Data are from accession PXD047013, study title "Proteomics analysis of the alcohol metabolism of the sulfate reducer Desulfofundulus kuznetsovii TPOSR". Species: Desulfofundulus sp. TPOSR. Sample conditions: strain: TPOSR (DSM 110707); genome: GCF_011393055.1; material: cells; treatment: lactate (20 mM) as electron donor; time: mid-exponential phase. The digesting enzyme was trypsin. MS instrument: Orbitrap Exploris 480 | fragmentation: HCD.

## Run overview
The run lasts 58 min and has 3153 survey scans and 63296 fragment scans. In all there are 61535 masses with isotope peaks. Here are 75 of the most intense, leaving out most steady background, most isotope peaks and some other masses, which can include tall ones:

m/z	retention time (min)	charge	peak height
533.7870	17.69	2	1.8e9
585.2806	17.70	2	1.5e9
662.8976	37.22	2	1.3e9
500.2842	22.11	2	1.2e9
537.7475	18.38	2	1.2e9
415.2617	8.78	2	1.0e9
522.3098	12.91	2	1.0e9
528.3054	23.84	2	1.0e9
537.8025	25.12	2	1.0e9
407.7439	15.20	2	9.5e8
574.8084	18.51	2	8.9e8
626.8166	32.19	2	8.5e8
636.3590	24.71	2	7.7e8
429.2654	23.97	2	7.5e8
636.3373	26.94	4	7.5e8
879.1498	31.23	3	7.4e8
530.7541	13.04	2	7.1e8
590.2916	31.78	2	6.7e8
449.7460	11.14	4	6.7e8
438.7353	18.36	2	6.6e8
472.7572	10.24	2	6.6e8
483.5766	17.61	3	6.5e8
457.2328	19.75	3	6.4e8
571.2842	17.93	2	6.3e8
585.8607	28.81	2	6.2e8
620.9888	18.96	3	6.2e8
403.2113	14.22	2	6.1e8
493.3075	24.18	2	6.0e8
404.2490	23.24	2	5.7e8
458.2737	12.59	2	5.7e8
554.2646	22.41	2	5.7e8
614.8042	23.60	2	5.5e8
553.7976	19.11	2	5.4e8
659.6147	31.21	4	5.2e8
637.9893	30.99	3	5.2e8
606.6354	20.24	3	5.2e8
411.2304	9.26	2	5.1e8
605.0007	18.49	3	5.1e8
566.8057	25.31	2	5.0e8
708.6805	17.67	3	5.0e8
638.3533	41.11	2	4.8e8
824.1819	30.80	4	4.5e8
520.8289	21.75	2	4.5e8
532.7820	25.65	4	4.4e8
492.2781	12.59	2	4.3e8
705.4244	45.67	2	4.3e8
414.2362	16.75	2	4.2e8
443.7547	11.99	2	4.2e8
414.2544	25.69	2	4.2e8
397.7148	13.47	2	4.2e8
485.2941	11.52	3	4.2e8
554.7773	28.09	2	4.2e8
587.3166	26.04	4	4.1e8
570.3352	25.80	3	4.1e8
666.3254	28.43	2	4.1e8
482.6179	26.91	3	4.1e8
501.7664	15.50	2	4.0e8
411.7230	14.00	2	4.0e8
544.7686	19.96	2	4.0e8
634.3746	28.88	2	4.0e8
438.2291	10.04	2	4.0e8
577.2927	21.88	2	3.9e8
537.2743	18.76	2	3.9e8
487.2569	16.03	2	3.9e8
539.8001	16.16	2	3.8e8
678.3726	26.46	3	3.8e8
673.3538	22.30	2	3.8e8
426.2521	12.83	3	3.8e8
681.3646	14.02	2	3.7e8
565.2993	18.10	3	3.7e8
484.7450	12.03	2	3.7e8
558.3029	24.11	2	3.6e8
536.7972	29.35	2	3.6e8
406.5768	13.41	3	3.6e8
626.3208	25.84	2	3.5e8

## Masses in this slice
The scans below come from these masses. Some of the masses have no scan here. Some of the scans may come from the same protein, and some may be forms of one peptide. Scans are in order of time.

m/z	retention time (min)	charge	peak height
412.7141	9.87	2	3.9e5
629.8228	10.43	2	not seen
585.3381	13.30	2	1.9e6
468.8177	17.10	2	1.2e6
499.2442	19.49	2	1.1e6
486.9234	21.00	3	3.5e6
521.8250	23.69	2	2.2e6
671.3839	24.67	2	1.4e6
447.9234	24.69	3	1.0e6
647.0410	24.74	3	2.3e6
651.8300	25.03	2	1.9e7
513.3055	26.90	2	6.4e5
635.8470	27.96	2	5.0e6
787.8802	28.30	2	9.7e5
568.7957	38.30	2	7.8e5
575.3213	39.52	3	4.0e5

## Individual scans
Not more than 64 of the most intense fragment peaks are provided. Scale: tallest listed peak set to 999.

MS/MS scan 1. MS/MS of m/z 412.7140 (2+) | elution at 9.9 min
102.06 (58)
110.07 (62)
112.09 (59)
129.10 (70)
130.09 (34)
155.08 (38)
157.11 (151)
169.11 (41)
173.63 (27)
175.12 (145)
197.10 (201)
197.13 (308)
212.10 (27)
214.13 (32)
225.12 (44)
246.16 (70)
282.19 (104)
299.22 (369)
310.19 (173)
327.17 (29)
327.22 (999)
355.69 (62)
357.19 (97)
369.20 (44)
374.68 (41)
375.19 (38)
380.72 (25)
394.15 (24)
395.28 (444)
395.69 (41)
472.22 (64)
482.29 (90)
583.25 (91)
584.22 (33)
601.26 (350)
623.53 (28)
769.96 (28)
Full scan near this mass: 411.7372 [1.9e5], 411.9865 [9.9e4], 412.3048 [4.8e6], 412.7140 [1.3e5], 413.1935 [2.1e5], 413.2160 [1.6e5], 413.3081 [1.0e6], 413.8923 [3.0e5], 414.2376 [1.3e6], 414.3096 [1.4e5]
Proposed sequence: unassigned

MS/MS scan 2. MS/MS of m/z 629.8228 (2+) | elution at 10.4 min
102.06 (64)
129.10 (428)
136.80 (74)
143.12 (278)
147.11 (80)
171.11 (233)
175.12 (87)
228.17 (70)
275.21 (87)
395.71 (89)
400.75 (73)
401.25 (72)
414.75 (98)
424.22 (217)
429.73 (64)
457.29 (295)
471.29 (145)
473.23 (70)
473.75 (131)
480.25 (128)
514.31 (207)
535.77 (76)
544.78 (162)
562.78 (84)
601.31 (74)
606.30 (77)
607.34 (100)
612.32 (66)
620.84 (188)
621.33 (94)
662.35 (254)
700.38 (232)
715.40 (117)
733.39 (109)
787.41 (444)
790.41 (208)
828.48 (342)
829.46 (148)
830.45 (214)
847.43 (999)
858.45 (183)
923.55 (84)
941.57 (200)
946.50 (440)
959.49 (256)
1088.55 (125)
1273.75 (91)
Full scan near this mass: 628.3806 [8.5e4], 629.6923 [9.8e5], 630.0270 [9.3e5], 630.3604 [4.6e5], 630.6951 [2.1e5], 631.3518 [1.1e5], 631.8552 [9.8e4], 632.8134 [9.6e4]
Proposed sequence: GIETASGEPNRK
Probability correct: 99%
Could also be: none close
Source protein: Large ribosomal subunit protein uL11 (rplK, A0A1M6LZB5, Desulfofundulus thermosubterraneus)
Annotation: y1 147.11, y4 514.31, y6 700.38, y7 787.41, y8 858.45, y8++ 429.73, y9 959.49, y9++ 480.25, y10 1088.55, y10++ 544.78, y11++ 601.31, b2 171.11, y1-H2O 129.10, y10-H2O++ 535.77, a2 143.12, imm(E) 102.06

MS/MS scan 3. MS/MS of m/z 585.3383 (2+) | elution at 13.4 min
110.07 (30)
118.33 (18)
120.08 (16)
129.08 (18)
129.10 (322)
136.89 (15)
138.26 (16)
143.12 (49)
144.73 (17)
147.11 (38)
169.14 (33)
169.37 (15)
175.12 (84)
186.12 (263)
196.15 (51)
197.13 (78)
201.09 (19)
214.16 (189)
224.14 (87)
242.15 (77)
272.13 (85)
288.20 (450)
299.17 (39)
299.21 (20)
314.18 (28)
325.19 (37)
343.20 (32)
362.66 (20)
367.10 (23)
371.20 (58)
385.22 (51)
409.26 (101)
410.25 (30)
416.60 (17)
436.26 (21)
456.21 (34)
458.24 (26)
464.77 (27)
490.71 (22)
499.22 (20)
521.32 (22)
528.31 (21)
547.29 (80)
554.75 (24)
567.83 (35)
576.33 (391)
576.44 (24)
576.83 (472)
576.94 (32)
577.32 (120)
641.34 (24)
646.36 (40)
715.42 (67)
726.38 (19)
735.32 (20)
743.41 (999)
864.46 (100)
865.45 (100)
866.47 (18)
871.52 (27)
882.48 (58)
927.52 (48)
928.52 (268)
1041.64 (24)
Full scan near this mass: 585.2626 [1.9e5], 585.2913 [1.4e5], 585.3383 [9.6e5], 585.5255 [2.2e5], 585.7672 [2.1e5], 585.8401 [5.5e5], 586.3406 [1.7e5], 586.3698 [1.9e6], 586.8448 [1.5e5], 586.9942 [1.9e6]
Proposed sequence: QLGKPVGSDLR
Probability correct: 99%
Could also be: none close
Source protein: Heptaprenyl diphosphate synthase (SAMN02745219_03064, A0A1M6L6U7, Desulfofundulus thermosubterraneus)
Annotation: y1 175.12, y2 288.20, y5 547.29, y6 646.36, y7 743.41, y8 871.52, y8++ 436.26, y9 928.52, y9++ 464.77, y10 1041.64, y10++ 521.32, b2 242.15, b3 299.17, b9 882.48, y3-H2O 385.22, y7-NH3 726.38, b2-H2O 224.14, b4-H2O 409.26, b4-NH3 410.25, b9-H2O 864.46, b9-NH3 865.45, a2 214.16, precursor-H2O++ 576.33, precursor-NH3++ 576.83, internal PV-CO 169.14, internal GK 186.12, internal PV 197.13, internal LGK 299.21, internal PVGSD 456.21

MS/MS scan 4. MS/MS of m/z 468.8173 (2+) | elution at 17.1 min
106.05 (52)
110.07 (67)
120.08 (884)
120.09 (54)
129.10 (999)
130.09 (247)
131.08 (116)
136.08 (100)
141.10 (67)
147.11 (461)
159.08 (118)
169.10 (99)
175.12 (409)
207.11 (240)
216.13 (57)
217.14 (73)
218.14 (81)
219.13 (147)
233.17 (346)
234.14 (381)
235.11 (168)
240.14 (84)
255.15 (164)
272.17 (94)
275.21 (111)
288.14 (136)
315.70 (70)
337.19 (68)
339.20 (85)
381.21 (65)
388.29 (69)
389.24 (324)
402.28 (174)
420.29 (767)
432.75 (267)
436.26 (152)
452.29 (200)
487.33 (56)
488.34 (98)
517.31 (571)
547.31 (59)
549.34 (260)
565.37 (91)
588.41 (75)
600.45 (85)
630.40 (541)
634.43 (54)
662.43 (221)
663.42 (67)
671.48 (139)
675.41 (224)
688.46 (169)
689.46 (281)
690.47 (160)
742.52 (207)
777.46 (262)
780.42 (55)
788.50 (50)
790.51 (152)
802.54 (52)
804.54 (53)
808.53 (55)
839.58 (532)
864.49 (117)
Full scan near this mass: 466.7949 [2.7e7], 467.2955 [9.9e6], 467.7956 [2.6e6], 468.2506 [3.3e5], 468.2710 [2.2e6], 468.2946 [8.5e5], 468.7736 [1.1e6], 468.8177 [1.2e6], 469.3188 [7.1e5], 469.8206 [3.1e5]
Proposed sequence: PPAAVLLKK
Probability correct: 99%
Could also be: none close
Source protein: Large ribosomal subunit protein uL11 (rplK, A0A1M6LZB5, Desulfofundulus thermosubterraneus)
Annotation: y1 147.11, y2 275.21, y3 388.29, y5 600.45, y6 671.48, y7 742.52, y8 839.58, y8++ 420.29, b4 337.19, b5 436.26, b6 549.34, b7 662.43, b8 790.51, y1-H2O 129.10, y1-NH3 130.09, a7 634.43, internal PAA 240.14, internal PAAV 339.20, internal PAAVL 452.29, internal PAAVLL 565.37

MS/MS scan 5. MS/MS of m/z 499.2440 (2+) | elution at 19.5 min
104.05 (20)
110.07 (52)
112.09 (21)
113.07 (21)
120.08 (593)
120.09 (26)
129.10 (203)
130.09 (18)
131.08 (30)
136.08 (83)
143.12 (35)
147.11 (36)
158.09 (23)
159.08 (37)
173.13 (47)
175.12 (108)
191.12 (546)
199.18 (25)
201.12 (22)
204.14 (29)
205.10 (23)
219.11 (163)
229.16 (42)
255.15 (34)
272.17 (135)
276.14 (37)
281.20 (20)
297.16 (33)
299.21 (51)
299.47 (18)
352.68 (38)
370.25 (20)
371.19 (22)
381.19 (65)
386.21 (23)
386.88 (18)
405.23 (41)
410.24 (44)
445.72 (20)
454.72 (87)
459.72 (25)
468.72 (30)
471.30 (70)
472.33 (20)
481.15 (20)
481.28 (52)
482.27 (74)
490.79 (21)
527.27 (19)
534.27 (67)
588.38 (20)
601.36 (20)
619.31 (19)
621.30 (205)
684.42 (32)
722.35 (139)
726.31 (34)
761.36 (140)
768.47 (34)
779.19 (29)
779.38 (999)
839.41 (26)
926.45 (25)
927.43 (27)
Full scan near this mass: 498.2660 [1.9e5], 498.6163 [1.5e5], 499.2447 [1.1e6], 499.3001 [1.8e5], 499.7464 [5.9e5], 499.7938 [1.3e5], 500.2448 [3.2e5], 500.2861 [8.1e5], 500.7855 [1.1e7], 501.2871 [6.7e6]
Proposed sequence: AFGTSEMVR
Probability correct: 99%
Could also be: none close
Source protein: Glycosyltransferase involved in cell wall bisynthesis (SAMN02745219_00889, A0A1M6DFF7, Desulfofundulus thermosubterraneus)
Annotation: y1 175.12, y3 405.23, y4 534.27, y5 621.30, y6 722.35, y7 779.38, y8 926.45, b2 219.11, b3 276.14, y1-NH3 158.09, y6-H2O++ 352.68, y7-H2O 761.36, y7-H2O++ 381.19, y8-H2O++ 454.72, a2 191.12, internal GT-CO 131.08, internal GT 159.08, internal FG 205.10, imm(M) 104.05, imm(R-NH3) 112.09, imm(F) 120.08

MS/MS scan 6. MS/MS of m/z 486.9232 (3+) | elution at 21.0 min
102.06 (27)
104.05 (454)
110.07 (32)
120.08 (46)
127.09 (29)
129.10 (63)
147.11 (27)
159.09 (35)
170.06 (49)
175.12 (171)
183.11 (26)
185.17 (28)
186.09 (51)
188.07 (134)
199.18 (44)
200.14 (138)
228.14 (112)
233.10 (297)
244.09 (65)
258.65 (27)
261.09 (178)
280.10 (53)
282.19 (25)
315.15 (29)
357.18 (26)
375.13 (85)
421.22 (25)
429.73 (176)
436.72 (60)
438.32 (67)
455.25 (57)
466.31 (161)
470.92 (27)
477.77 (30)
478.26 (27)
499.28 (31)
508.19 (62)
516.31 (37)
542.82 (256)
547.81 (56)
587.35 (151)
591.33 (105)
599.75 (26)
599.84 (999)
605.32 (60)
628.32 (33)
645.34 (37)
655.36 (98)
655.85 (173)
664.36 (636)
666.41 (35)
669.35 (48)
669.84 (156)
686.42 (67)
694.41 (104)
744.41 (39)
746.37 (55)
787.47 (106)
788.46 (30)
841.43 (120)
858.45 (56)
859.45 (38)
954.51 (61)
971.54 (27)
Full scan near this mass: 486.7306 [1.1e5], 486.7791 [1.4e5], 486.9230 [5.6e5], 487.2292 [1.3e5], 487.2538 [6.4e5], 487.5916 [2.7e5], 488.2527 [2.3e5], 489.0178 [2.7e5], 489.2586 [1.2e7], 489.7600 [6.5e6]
Proposed sequence: MENIINVENARR
Probability correct: 99%
Could also be: none close
Source protein: Type II toxin-antitoxin system prevent-host-death family antitoxin (GFC01_16095, A0A6N7IV27, Desulfofundulus thermobenzoicus)
Annotation: y1 175.12, y4++ 258.65, y5 645.34, y6 744.41, y7 858.45, y7++ 429.73, y8 971.54, y9++ 542.82, y10++ 599.84, y11++ 664.36, b2 261.09, b3 375.13, y4-NH3 499.28, y5-NH3 628.32, y7-NH3 841.43, y7-NH3++ 421.22, y8-NH3 954.51, y10-NH3++ 591.33, y11-H2O++ 655.36, y11-NH3++ 655.85, a2 233.10, internal NA 186.09, internal NI-CO 200.14, internal NI 228.14, internal EN 244.09, internal ENI 357.18, imm(E) 102.06, imm(M) 104.05

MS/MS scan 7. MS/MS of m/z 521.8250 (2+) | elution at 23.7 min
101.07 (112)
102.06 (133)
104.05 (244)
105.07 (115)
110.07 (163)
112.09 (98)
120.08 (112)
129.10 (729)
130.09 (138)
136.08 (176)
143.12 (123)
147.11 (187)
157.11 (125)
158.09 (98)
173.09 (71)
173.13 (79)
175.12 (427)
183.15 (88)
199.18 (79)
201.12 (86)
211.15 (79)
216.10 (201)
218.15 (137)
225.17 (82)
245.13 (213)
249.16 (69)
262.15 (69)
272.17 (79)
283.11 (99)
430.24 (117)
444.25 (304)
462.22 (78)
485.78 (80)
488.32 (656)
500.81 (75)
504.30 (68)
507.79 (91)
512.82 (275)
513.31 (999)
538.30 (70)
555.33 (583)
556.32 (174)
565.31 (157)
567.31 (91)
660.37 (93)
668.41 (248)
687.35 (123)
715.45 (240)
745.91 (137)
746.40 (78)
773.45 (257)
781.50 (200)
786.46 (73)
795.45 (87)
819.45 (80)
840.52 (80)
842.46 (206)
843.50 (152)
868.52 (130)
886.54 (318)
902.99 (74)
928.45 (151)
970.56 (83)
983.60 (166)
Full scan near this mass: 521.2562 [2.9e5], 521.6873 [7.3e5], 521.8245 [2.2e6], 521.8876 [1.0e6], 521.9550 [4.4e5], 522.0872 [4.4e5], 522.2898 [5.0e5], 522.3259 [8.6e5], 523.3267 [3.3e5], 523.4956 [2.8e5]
Proposed sequence: RILGDLISR
Probability correct: 99%
Could also be: none close
Source protein: Type II toxin-antitoxin system prevent-host-death family antitoxin (GFC01_16095, A0A6N7IV27, Desulfofundulus thermobenzoicus)
Annotation: y1 175.12, y2 262.15, y4 488.32, y6 660.37, y7 773.45, y8 886.54, b5 555.33, b6 668.41, b7 781.50, b8 868.52, y1-H2O 157.11, y1-NH3 158.09, y2-NH3 245.13, b5-NH3 538.30, precursor-H2O++ 512.82, precursor-NH3++ 513.31, internal IS-CO 173.13, internal IS 201.12, imm(R-NH3) 112.09

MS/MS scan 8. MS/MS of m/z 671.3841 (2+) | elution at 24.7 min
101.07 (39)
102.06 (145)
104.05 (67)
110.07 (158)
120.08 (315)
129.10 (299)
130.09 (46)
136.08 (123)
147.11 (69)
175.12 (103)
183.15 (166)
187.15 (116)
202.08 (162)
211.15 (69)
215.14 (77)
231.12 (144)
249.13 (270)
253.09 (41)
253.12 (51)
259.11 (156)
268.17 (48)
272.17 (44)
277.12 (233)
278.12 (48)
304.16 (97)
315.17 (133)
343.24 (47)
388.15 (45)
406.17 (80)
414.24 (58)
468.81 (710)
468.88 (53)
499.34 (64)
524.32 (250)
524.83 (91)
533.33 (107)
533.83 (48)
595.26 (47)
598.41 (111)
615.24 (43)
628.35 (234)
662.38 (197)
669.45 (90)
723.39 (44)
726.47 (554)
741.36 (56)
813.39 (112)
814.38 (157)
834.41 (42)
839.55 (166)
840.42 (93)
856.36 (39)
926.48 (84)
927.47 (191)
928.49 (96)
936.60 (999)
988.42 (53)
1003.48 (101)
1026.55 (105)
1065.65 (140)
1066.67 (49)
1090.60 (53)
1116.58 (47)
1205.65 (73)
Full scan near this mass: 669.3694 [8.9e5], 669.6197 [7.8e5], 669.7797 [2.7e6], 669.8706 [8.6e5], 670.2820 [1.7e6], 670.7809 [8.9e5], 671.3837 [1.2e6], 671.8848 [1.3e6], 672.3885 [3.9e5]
Proposed sequence: EFEPLGAVRPVK
Probability correct: 99%
Could also be: none close
Source protein: PAS domain S-box-containing protein (SAMN02745219_02670, A0A1M6JQM9, Desulfofundulus thermosubterraneus)
Annotation: y1 147.11, y3 343.24, y4 499.34, y5 598.41, y6 669.45, y7 726.47, y8 839.55, y9 936.60, y9++ 468.81, y10 1065.65, y10++ 533.33, b2 277.12, b3 406.17, y1-H2O 129.10, y1-NH3 130.09, y10-H2O++ 524.32, b2-H2O 259.11, b3-H2O 388.15, a1 102.06, a2 249.13, precursor-H2O++ 662.38, internal PL-CO 183.15, internal PL 211.15, internal PLG 268.17, imm(F) 120.08

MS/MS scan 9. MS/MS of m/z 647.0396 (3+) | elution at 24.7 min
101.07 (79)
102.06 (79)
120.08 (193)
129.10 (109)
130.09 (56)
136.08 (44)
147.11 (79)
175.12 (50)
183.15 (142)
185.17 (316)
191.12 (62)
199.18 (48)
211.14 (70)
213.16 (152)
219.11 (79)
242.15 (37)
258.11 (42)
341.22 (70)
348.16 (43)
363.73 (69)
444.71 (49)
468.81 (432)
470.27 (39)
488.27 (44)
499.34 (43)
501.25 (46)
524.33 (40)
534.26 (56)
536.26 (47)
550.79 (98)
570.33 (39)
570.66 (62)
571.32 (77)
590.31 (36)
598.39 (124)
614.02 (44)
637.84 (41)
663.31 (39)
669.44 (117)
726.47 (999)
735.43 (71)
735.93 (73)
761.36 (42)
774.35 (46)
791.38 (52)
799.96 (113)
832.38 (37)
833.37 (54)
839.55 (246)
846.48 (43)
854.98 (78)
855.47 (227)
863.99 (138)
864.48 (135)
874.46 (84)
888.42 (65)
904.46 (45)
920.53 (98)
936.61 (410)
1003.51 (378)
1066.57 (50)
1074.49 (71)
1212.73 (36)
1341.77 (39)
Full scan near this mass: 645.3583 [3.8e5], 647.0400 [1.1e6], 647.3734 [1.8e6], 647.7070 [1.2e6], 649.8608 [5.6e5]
Compared with scan 8, the neutral mass is about 597.34 Da heavier. Recurring here: that scan's y1, y4, y6, y7, y8, y9 and y9++. Moved by the same mass: that scan's b2 to 874.46 (b7 here), b3 to 1003.51 (b8 here).
Proposed sequence: VLQEKEFEPLGAVRPVK
Probability correct: 99%
Could also be: none close
Source protein: PAS domain S-box-containing protein (SAMN02745219_02670, A0A1M6JQM9, Desulfofundulus thermosubterraneus)
Annotation: y1 147.11, y4 499.34, y6 669.44, y7 726.47, y7++ 363.73, y8 839.55, y9 936.61, y9++ 468.81, y11 1212.73, y12 1341.77, y13++ 735.43, y14++ 799.96, y15++ 863.99, y16++ 920.53, y16+++ 614.02, b2 213.16, b3 341.22, b4 470.27, b7 874.46, b8 1003.51, b9++ 550.79, y1-H2O 129.10, y1-NH3 130.09, y10-H2O++ 524.33, y15-H2O++ 854.98, y15-NH3++ 855.47, a2 185.17, a7 846.48, internal PL-CO 183.15, internal PL 211.14, internal LQ 242.15, internal QE 258.11, imm(Q) 101.07, imm(E) 102.06, imm(F) 120.08, y13++ 13C 735.93

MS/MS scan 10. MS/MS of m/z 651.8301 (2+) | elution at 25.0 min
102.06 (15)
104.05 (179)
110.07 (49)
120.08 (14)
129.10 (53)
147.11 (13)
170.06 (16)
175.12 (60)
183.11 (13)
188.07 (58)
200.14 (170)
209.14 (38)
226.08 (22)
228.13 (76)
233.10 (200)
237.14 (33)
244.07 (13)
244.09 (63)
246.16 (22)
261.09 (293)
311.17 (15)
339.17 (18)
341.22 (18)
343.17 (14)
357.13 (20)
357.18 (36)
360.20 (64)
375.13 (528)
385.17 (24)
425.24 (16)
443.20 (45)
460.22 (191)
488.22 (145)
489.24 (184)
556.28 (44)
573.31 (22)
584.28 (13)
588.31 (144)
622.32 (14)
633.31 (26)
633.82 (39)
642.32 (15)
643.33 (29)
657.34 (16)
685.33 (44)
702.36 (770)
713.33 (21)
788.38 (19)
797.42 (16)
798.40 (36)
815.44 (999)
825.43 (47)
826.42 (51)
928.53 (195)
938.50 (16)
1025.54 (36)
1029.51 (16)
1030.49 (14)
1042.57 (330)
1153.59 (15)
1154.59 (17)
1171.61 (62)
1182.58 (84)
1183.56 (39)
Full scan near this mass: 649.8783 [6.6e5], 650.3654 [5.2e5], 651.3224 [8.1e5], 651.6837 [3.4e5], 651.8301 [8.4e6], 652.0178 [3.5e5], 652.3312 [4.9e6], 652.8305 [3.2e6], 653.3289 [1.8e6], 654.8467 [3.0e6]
Compared with scan 6, the neutral mass is about 156.10 Da lighter. Recurring here: that scan's b2, b3 and y1. Moved by the same mass: scan 6's y5 to 489.24 (y4 here), y6 to 588.31 (y5 here), y7 to 702.36 (y6 here), y8 to 815.44 (y7 here).
Proposed sequence: MENIINVENAR
Probability correct: 99%
Could also be: none close
Source protein: Type II toxin-antitoxin system prevent-host-death family antitoxin (GFC01_16095, A0A6N7IV27, Desulfofundulus thermobenzoicus)
Annotation: y1 175.12, y2 246.16, y3 360.20, y4 489.24, y5 588.31, y6 702.36, y7 815.44, y8 928.53, y9 1042.57, y10 1171.61, b2 261.09, b3 375.13, b4 488.22, y3-NH3 343.17, y6-NH3 685.33, y9-NH3 1025.54, y10-NH3 1154.59, b3-H2O 357.13, a2 233.10, a4 460.22, internal NI-CO 200.14, internal EN-H2O 226.08, internal NI 228.13, internal EN 244.09, internal ENI-H2O 339.17, internal NII 341.22, internal ENI 357.18, imm(E) 102.06, imm(M) 104.05

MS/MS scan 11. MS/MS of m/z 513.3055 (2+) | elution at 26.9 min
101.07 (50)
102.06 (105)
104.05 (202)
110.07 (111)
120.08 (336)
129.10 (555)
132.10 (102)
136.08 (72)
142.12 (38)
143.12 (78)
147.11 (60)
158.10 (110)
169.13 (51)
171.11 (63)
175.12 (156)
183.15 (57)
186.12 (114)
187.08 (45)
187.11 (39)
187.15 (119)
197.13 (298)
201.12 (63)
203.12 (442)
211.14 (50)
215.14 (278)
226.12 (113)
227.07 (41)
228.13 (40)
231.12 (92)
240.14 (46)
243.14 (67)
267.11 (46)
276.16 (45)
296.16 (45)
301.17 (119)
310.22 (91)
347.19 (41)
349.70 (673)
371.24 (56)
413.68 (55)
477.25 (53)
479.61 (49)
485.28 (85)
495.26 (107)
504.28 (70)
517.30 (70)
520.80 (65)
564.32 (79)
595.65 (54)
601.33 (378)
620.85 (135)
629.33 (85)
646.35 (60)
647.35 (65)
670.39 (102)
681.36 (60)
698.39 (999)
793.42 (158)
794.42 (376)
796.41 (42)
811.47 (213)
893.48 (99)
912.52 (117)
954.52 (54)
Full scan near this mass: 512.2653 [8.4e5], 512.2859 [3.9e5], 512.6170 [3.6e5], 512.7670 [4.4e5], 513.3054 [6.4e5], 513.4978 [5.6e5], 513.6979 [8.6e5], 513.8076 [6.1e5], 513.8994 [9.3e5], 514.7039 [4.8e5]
Proposed sequence: ITLPPLSER
Probability correct: 98%
Could also be: none close
Source protein: PAS domain S-box-containing protein (SAMN02745219_02670, A0A1M6JQM9, Desulfofundulus thermosubterraneus)
Annotation: y1 175.12, y4 504.28, y5 601.33, y5++ 301.17, y6 698.39, y6++ 349.70, y7 811.47, y8 912.52, b2 215.14, y6-NH3 681.36, b2-H2O 197.13, b3-H2O 310.22, a2 187.15, internal LP-CO 183.15, internal LS 201.12, internal LP 211.14, imm(E) 102.06

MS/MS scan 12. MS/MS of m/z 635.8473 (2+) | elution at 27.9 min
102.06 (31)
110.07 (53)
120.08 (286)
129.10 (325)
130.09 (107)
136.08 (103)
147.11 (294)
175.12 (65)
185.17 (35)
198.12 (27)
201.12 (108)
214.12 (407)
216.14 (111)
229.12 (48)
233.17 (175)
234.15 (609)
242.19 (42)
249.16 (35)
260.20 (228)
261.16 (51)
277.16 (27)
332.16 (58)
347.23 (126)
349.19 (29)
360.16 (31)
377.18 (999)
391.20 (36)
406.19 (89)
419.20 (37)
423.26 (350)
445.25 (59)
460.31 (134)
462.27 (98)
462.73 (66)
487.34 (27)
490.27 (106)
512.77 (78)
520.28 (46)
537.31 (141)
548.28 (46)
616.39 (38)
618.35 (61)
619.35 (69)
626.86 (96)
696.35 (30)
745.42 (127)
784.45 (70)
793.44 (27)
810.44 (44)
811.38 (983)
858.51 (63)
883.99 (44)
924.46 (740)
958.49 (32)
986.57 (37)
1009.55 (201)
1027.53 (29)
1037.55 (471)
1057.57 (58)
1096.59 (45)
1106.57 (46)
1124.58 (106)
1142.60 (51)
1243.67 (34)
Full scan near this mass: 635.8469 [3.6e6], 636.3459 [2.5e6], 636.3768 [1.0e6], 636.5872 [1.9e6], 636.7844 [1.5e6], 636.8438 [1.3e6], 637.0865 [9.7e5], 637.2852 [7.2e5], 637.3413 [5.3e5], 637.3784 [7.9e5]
Proposed sequence: GRYTFADIISK
Probability correct: 99%
Could also be: none close
Source protein: PAS domain S-box-containing protein (SAMN02745219_02670, A0A1M6JQM9, Desulfofundulus thermosubterraneus)
Annotation: y1 147.11, y2 234.15, y3 347.23, y4 460.31, y7 793.44, y9 1057.57, b6 696.35, b7 811.38, b7++ 406.19, b8 924.46, b8++ 462.73, b9 1037.55, b10 1124.58, y1-H2O 129.10, y1-NH3 130.09, y2-H2O 216.14, y9-H2O++ 520.28, b10-H2O 1106.57, a9 1009.55, internal IS 201.12, internal DI 229.12, imm(F) 120.08, imm(Y) 136.08

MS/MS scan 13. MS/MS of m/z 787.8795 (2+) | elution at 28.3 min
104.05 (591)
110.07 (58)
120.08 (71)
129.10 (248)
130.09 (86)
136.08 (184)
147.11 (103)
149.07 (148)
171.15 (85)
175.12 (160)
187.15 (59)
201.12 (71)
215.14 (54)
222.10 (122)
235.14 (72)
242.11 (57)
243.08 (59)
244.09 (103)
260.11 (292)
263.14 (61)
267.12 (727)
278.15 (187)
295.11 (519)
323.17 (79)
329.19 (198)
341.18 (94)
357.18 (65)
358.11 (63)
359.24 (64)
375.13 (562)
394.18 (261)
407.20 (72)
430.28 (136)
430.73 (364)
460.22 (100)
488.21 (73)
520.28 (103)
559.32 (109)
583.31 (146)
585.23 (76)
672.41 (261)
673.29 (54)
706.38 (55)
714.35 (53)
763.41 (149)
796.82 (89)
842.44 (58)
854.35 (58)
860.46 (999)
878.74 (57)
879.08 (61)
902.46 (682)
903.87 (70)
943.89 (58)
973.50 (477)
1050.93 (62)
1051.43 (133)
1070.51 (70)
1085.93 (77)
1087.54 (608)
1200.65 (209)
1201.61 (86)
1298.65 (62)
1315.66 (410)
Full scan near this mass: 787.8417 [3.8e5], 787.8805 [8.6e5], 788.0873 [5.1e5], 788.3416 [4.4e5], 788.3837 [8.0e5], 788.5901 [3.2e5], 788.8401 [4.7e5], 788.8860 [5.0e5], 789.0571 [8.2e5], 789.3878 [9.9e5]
Proposed sequence: MQDLNAN[+0.9840]DIEAAIR
Probability correct: 95%
Could also be: none close
Source protein: Large ribosomal subunit protein uL11 (rplK, A0A1M6LZB5, Desulfofundulus thermosubterraneus)
Annotation: y1 175.12, y3 359.24, y4 430.28, y5 559.32, y6 672.41, y8 902.46, y9 973.50, y10 1087.54, y12 1315.66, b2 260.11, b3 375.13, b6 673.29, y10-NH3 1070.51, b2-NH3 243.08, b3-NH3 358.11, b5-NH3 585.23, internal QD 244.09, internal QDL 357.18, imm(M) 104.05

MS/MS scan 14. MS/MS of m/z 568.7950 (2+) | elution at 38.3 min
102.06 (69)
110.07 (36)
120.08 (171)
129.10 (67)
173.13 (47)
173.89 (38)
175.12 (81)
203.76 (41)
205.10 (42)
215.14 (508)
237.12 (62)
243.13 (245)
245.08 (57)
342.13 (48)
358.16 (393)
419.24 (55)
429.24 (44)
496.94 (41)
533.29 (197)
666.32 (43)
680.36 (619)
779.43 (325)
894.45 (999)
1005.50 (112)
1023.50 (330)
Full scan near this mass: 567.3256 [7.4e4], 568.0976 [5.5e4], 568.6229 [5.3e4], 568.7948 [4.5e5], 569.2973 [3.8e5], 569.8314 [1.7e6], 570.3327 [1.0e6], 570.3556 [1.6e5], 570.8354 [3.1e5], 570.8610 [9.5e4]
Proposed sequence: LEDVFNLMR
Probability correct: 99%
Could also be: none close
Source protein: Multimeric flavodoxin WrbA (SAMN02745219_00014, A0A1M6A5A3, Desulfofundulus thermosubterraneus)
Annotation: y1 175.12, y3 419.24, y4 533.29, y5 680.36, y6 779.43, y7 894.45, y8 1023.50, b2 243.13, b3 358.16, y8-H2O 1005.50, a2 215.14, internal ED 245.08, imm(E) 102.06, imm(F) 120.08

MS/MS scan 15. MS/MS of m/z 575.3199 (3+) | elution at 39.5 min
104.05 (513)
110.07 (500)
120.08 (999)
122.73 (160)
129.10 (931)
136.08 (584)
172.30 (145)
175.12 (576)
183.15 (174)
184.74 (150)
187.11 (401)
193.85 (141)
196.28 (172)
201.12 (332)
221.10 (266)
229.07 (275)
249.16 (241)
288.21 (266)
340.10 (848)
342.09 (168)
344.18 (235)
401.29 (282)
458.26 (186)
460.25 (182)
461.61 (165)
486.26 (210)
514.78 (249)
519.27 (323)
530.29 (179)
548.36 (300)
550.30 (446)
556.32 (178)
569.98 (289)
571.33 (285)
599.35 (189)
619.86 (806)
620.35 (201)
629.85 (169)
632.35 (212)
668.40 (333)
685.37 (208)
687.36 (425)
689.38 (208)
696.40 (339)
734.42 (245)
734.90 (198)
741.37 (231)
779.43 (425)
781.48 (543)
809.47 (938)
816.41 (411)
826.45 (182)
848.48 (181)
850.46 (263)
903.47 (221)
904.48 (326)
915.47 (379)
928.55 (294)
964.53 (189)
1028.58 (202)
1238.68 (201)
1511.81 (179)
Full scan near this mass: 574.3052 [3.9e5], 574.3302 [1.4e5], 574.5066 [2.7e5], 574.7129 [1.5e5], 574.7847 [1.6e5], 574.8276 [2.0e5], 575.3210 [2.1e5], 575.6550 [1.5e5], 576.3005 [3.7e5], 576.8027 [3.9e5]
Proposed sequence: KEDIPLLVEHFIDR
Probability correct: 99%
Could also be: none close
Source protein: PAS domain S-box-containing protein (SAMN02745219_02670, A0A1M6JQM9, Desulfofundulus thermosubterraneus)
Annotation: y1 175.12, y4 550.30, y5 687.36, y5++ 344.18, y6 816.41, y7 915.47, y8++ 514.78, y9++ 571.33, y10 1238.68, b4 486.26, b6 696.40, b7 809.47, a7 781.48, imm(H) 110.07, imm(F) 120.08

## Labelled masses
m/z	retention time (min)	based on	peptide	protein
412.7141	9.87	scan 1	no label	-
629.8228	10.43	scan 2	GIETASGEPNRK	rplK
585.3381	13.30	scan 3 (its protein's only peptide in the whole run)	QLGKPVGSDLR	Heptaprenyl diphosphate synthase (A0A1M6L6U7) (rests on one peptide)
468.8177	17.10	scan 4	PPAAVLLKK	rplK
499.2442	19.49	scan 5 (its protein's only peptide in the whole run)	AFGTSEMVR	Glycosyltransferase involved in cell wall bisynthesis (A0A1M6DFF7) (rests on one peptide)
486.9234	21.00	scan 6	MENIINVENARR	Type II toxin-antitoxin system prevent-host-death family antitoxin (A0A6N7IV27)
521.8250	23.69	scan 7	RILGDLISR	Type II toxin-antitoxin system prevent-host-death family antitoxin (A0A6N7IV27)
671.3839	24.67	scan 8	EFEPLGAVRPVK	PAS domain S-box-containing protein (A0A1M6JQM9)
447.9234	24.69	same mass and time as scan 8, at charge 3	EFEPLGAVRPVK	PAS domain S-box-containing protein (A0A1M6JQM9)
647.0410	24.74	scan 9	VLQEKEFEPLGAVRPVK	PAS domain S-box-containing protein (A0A1M6JQM9)
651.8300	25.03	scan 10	MENIINVENAR	Type II toxin-antitoxin system prevent-host-death family antitoxin (A0A6N7IV27)
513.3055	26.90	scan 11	ITLPPLSER	PAS domain S-box-containing protein (A0A1M6JQM9)
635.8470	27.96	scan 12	GRYTFADIISK	PAS domain S-box-containing protein (A0A1M6JQM9)
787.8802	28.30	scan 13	MQDLNAN[+0.9840]DIEAAIR	rplK
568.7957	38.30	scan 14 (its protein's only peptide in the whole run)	LEDVFNLMR	Multimeric flavodoxin WrbA (A0A1M6A5A3) (rests on one peptide)
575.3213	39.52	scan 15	KEDIPLLVEHFIDR	PAS domain S-box-containing protein (A0A1M6JQM9)

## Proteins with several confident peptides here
- Scans 2, 4 and 13: 3 peptides of Large ribosomal subunit protein uL11 (rplK, A0A1M6LZB5, Desulfofundulus thermosubterraneus). These scans cover residues 73-81, 84-95 and 113-126 of its 142 residues.
- Scans 6, 7 and 10: 3 peptides of Type II toxin-antitoxin system prevent-host-death family antitoxin (GFC01_16095, A0A6N7IV27, Desulfofundulus thermobenzoicus). These scans cover residues 1-20 of its 373 residues.
- Scans 8, 9, 11, 12 and 15: 5 peptides of PAS domain S-box-containing protein (SAMN02745219_02670, A0A1M6JQM9, Desulfofundulus thermosubterraneus). These scans cover residues 131-141, 253-269 and 304-326 of its 447 residues.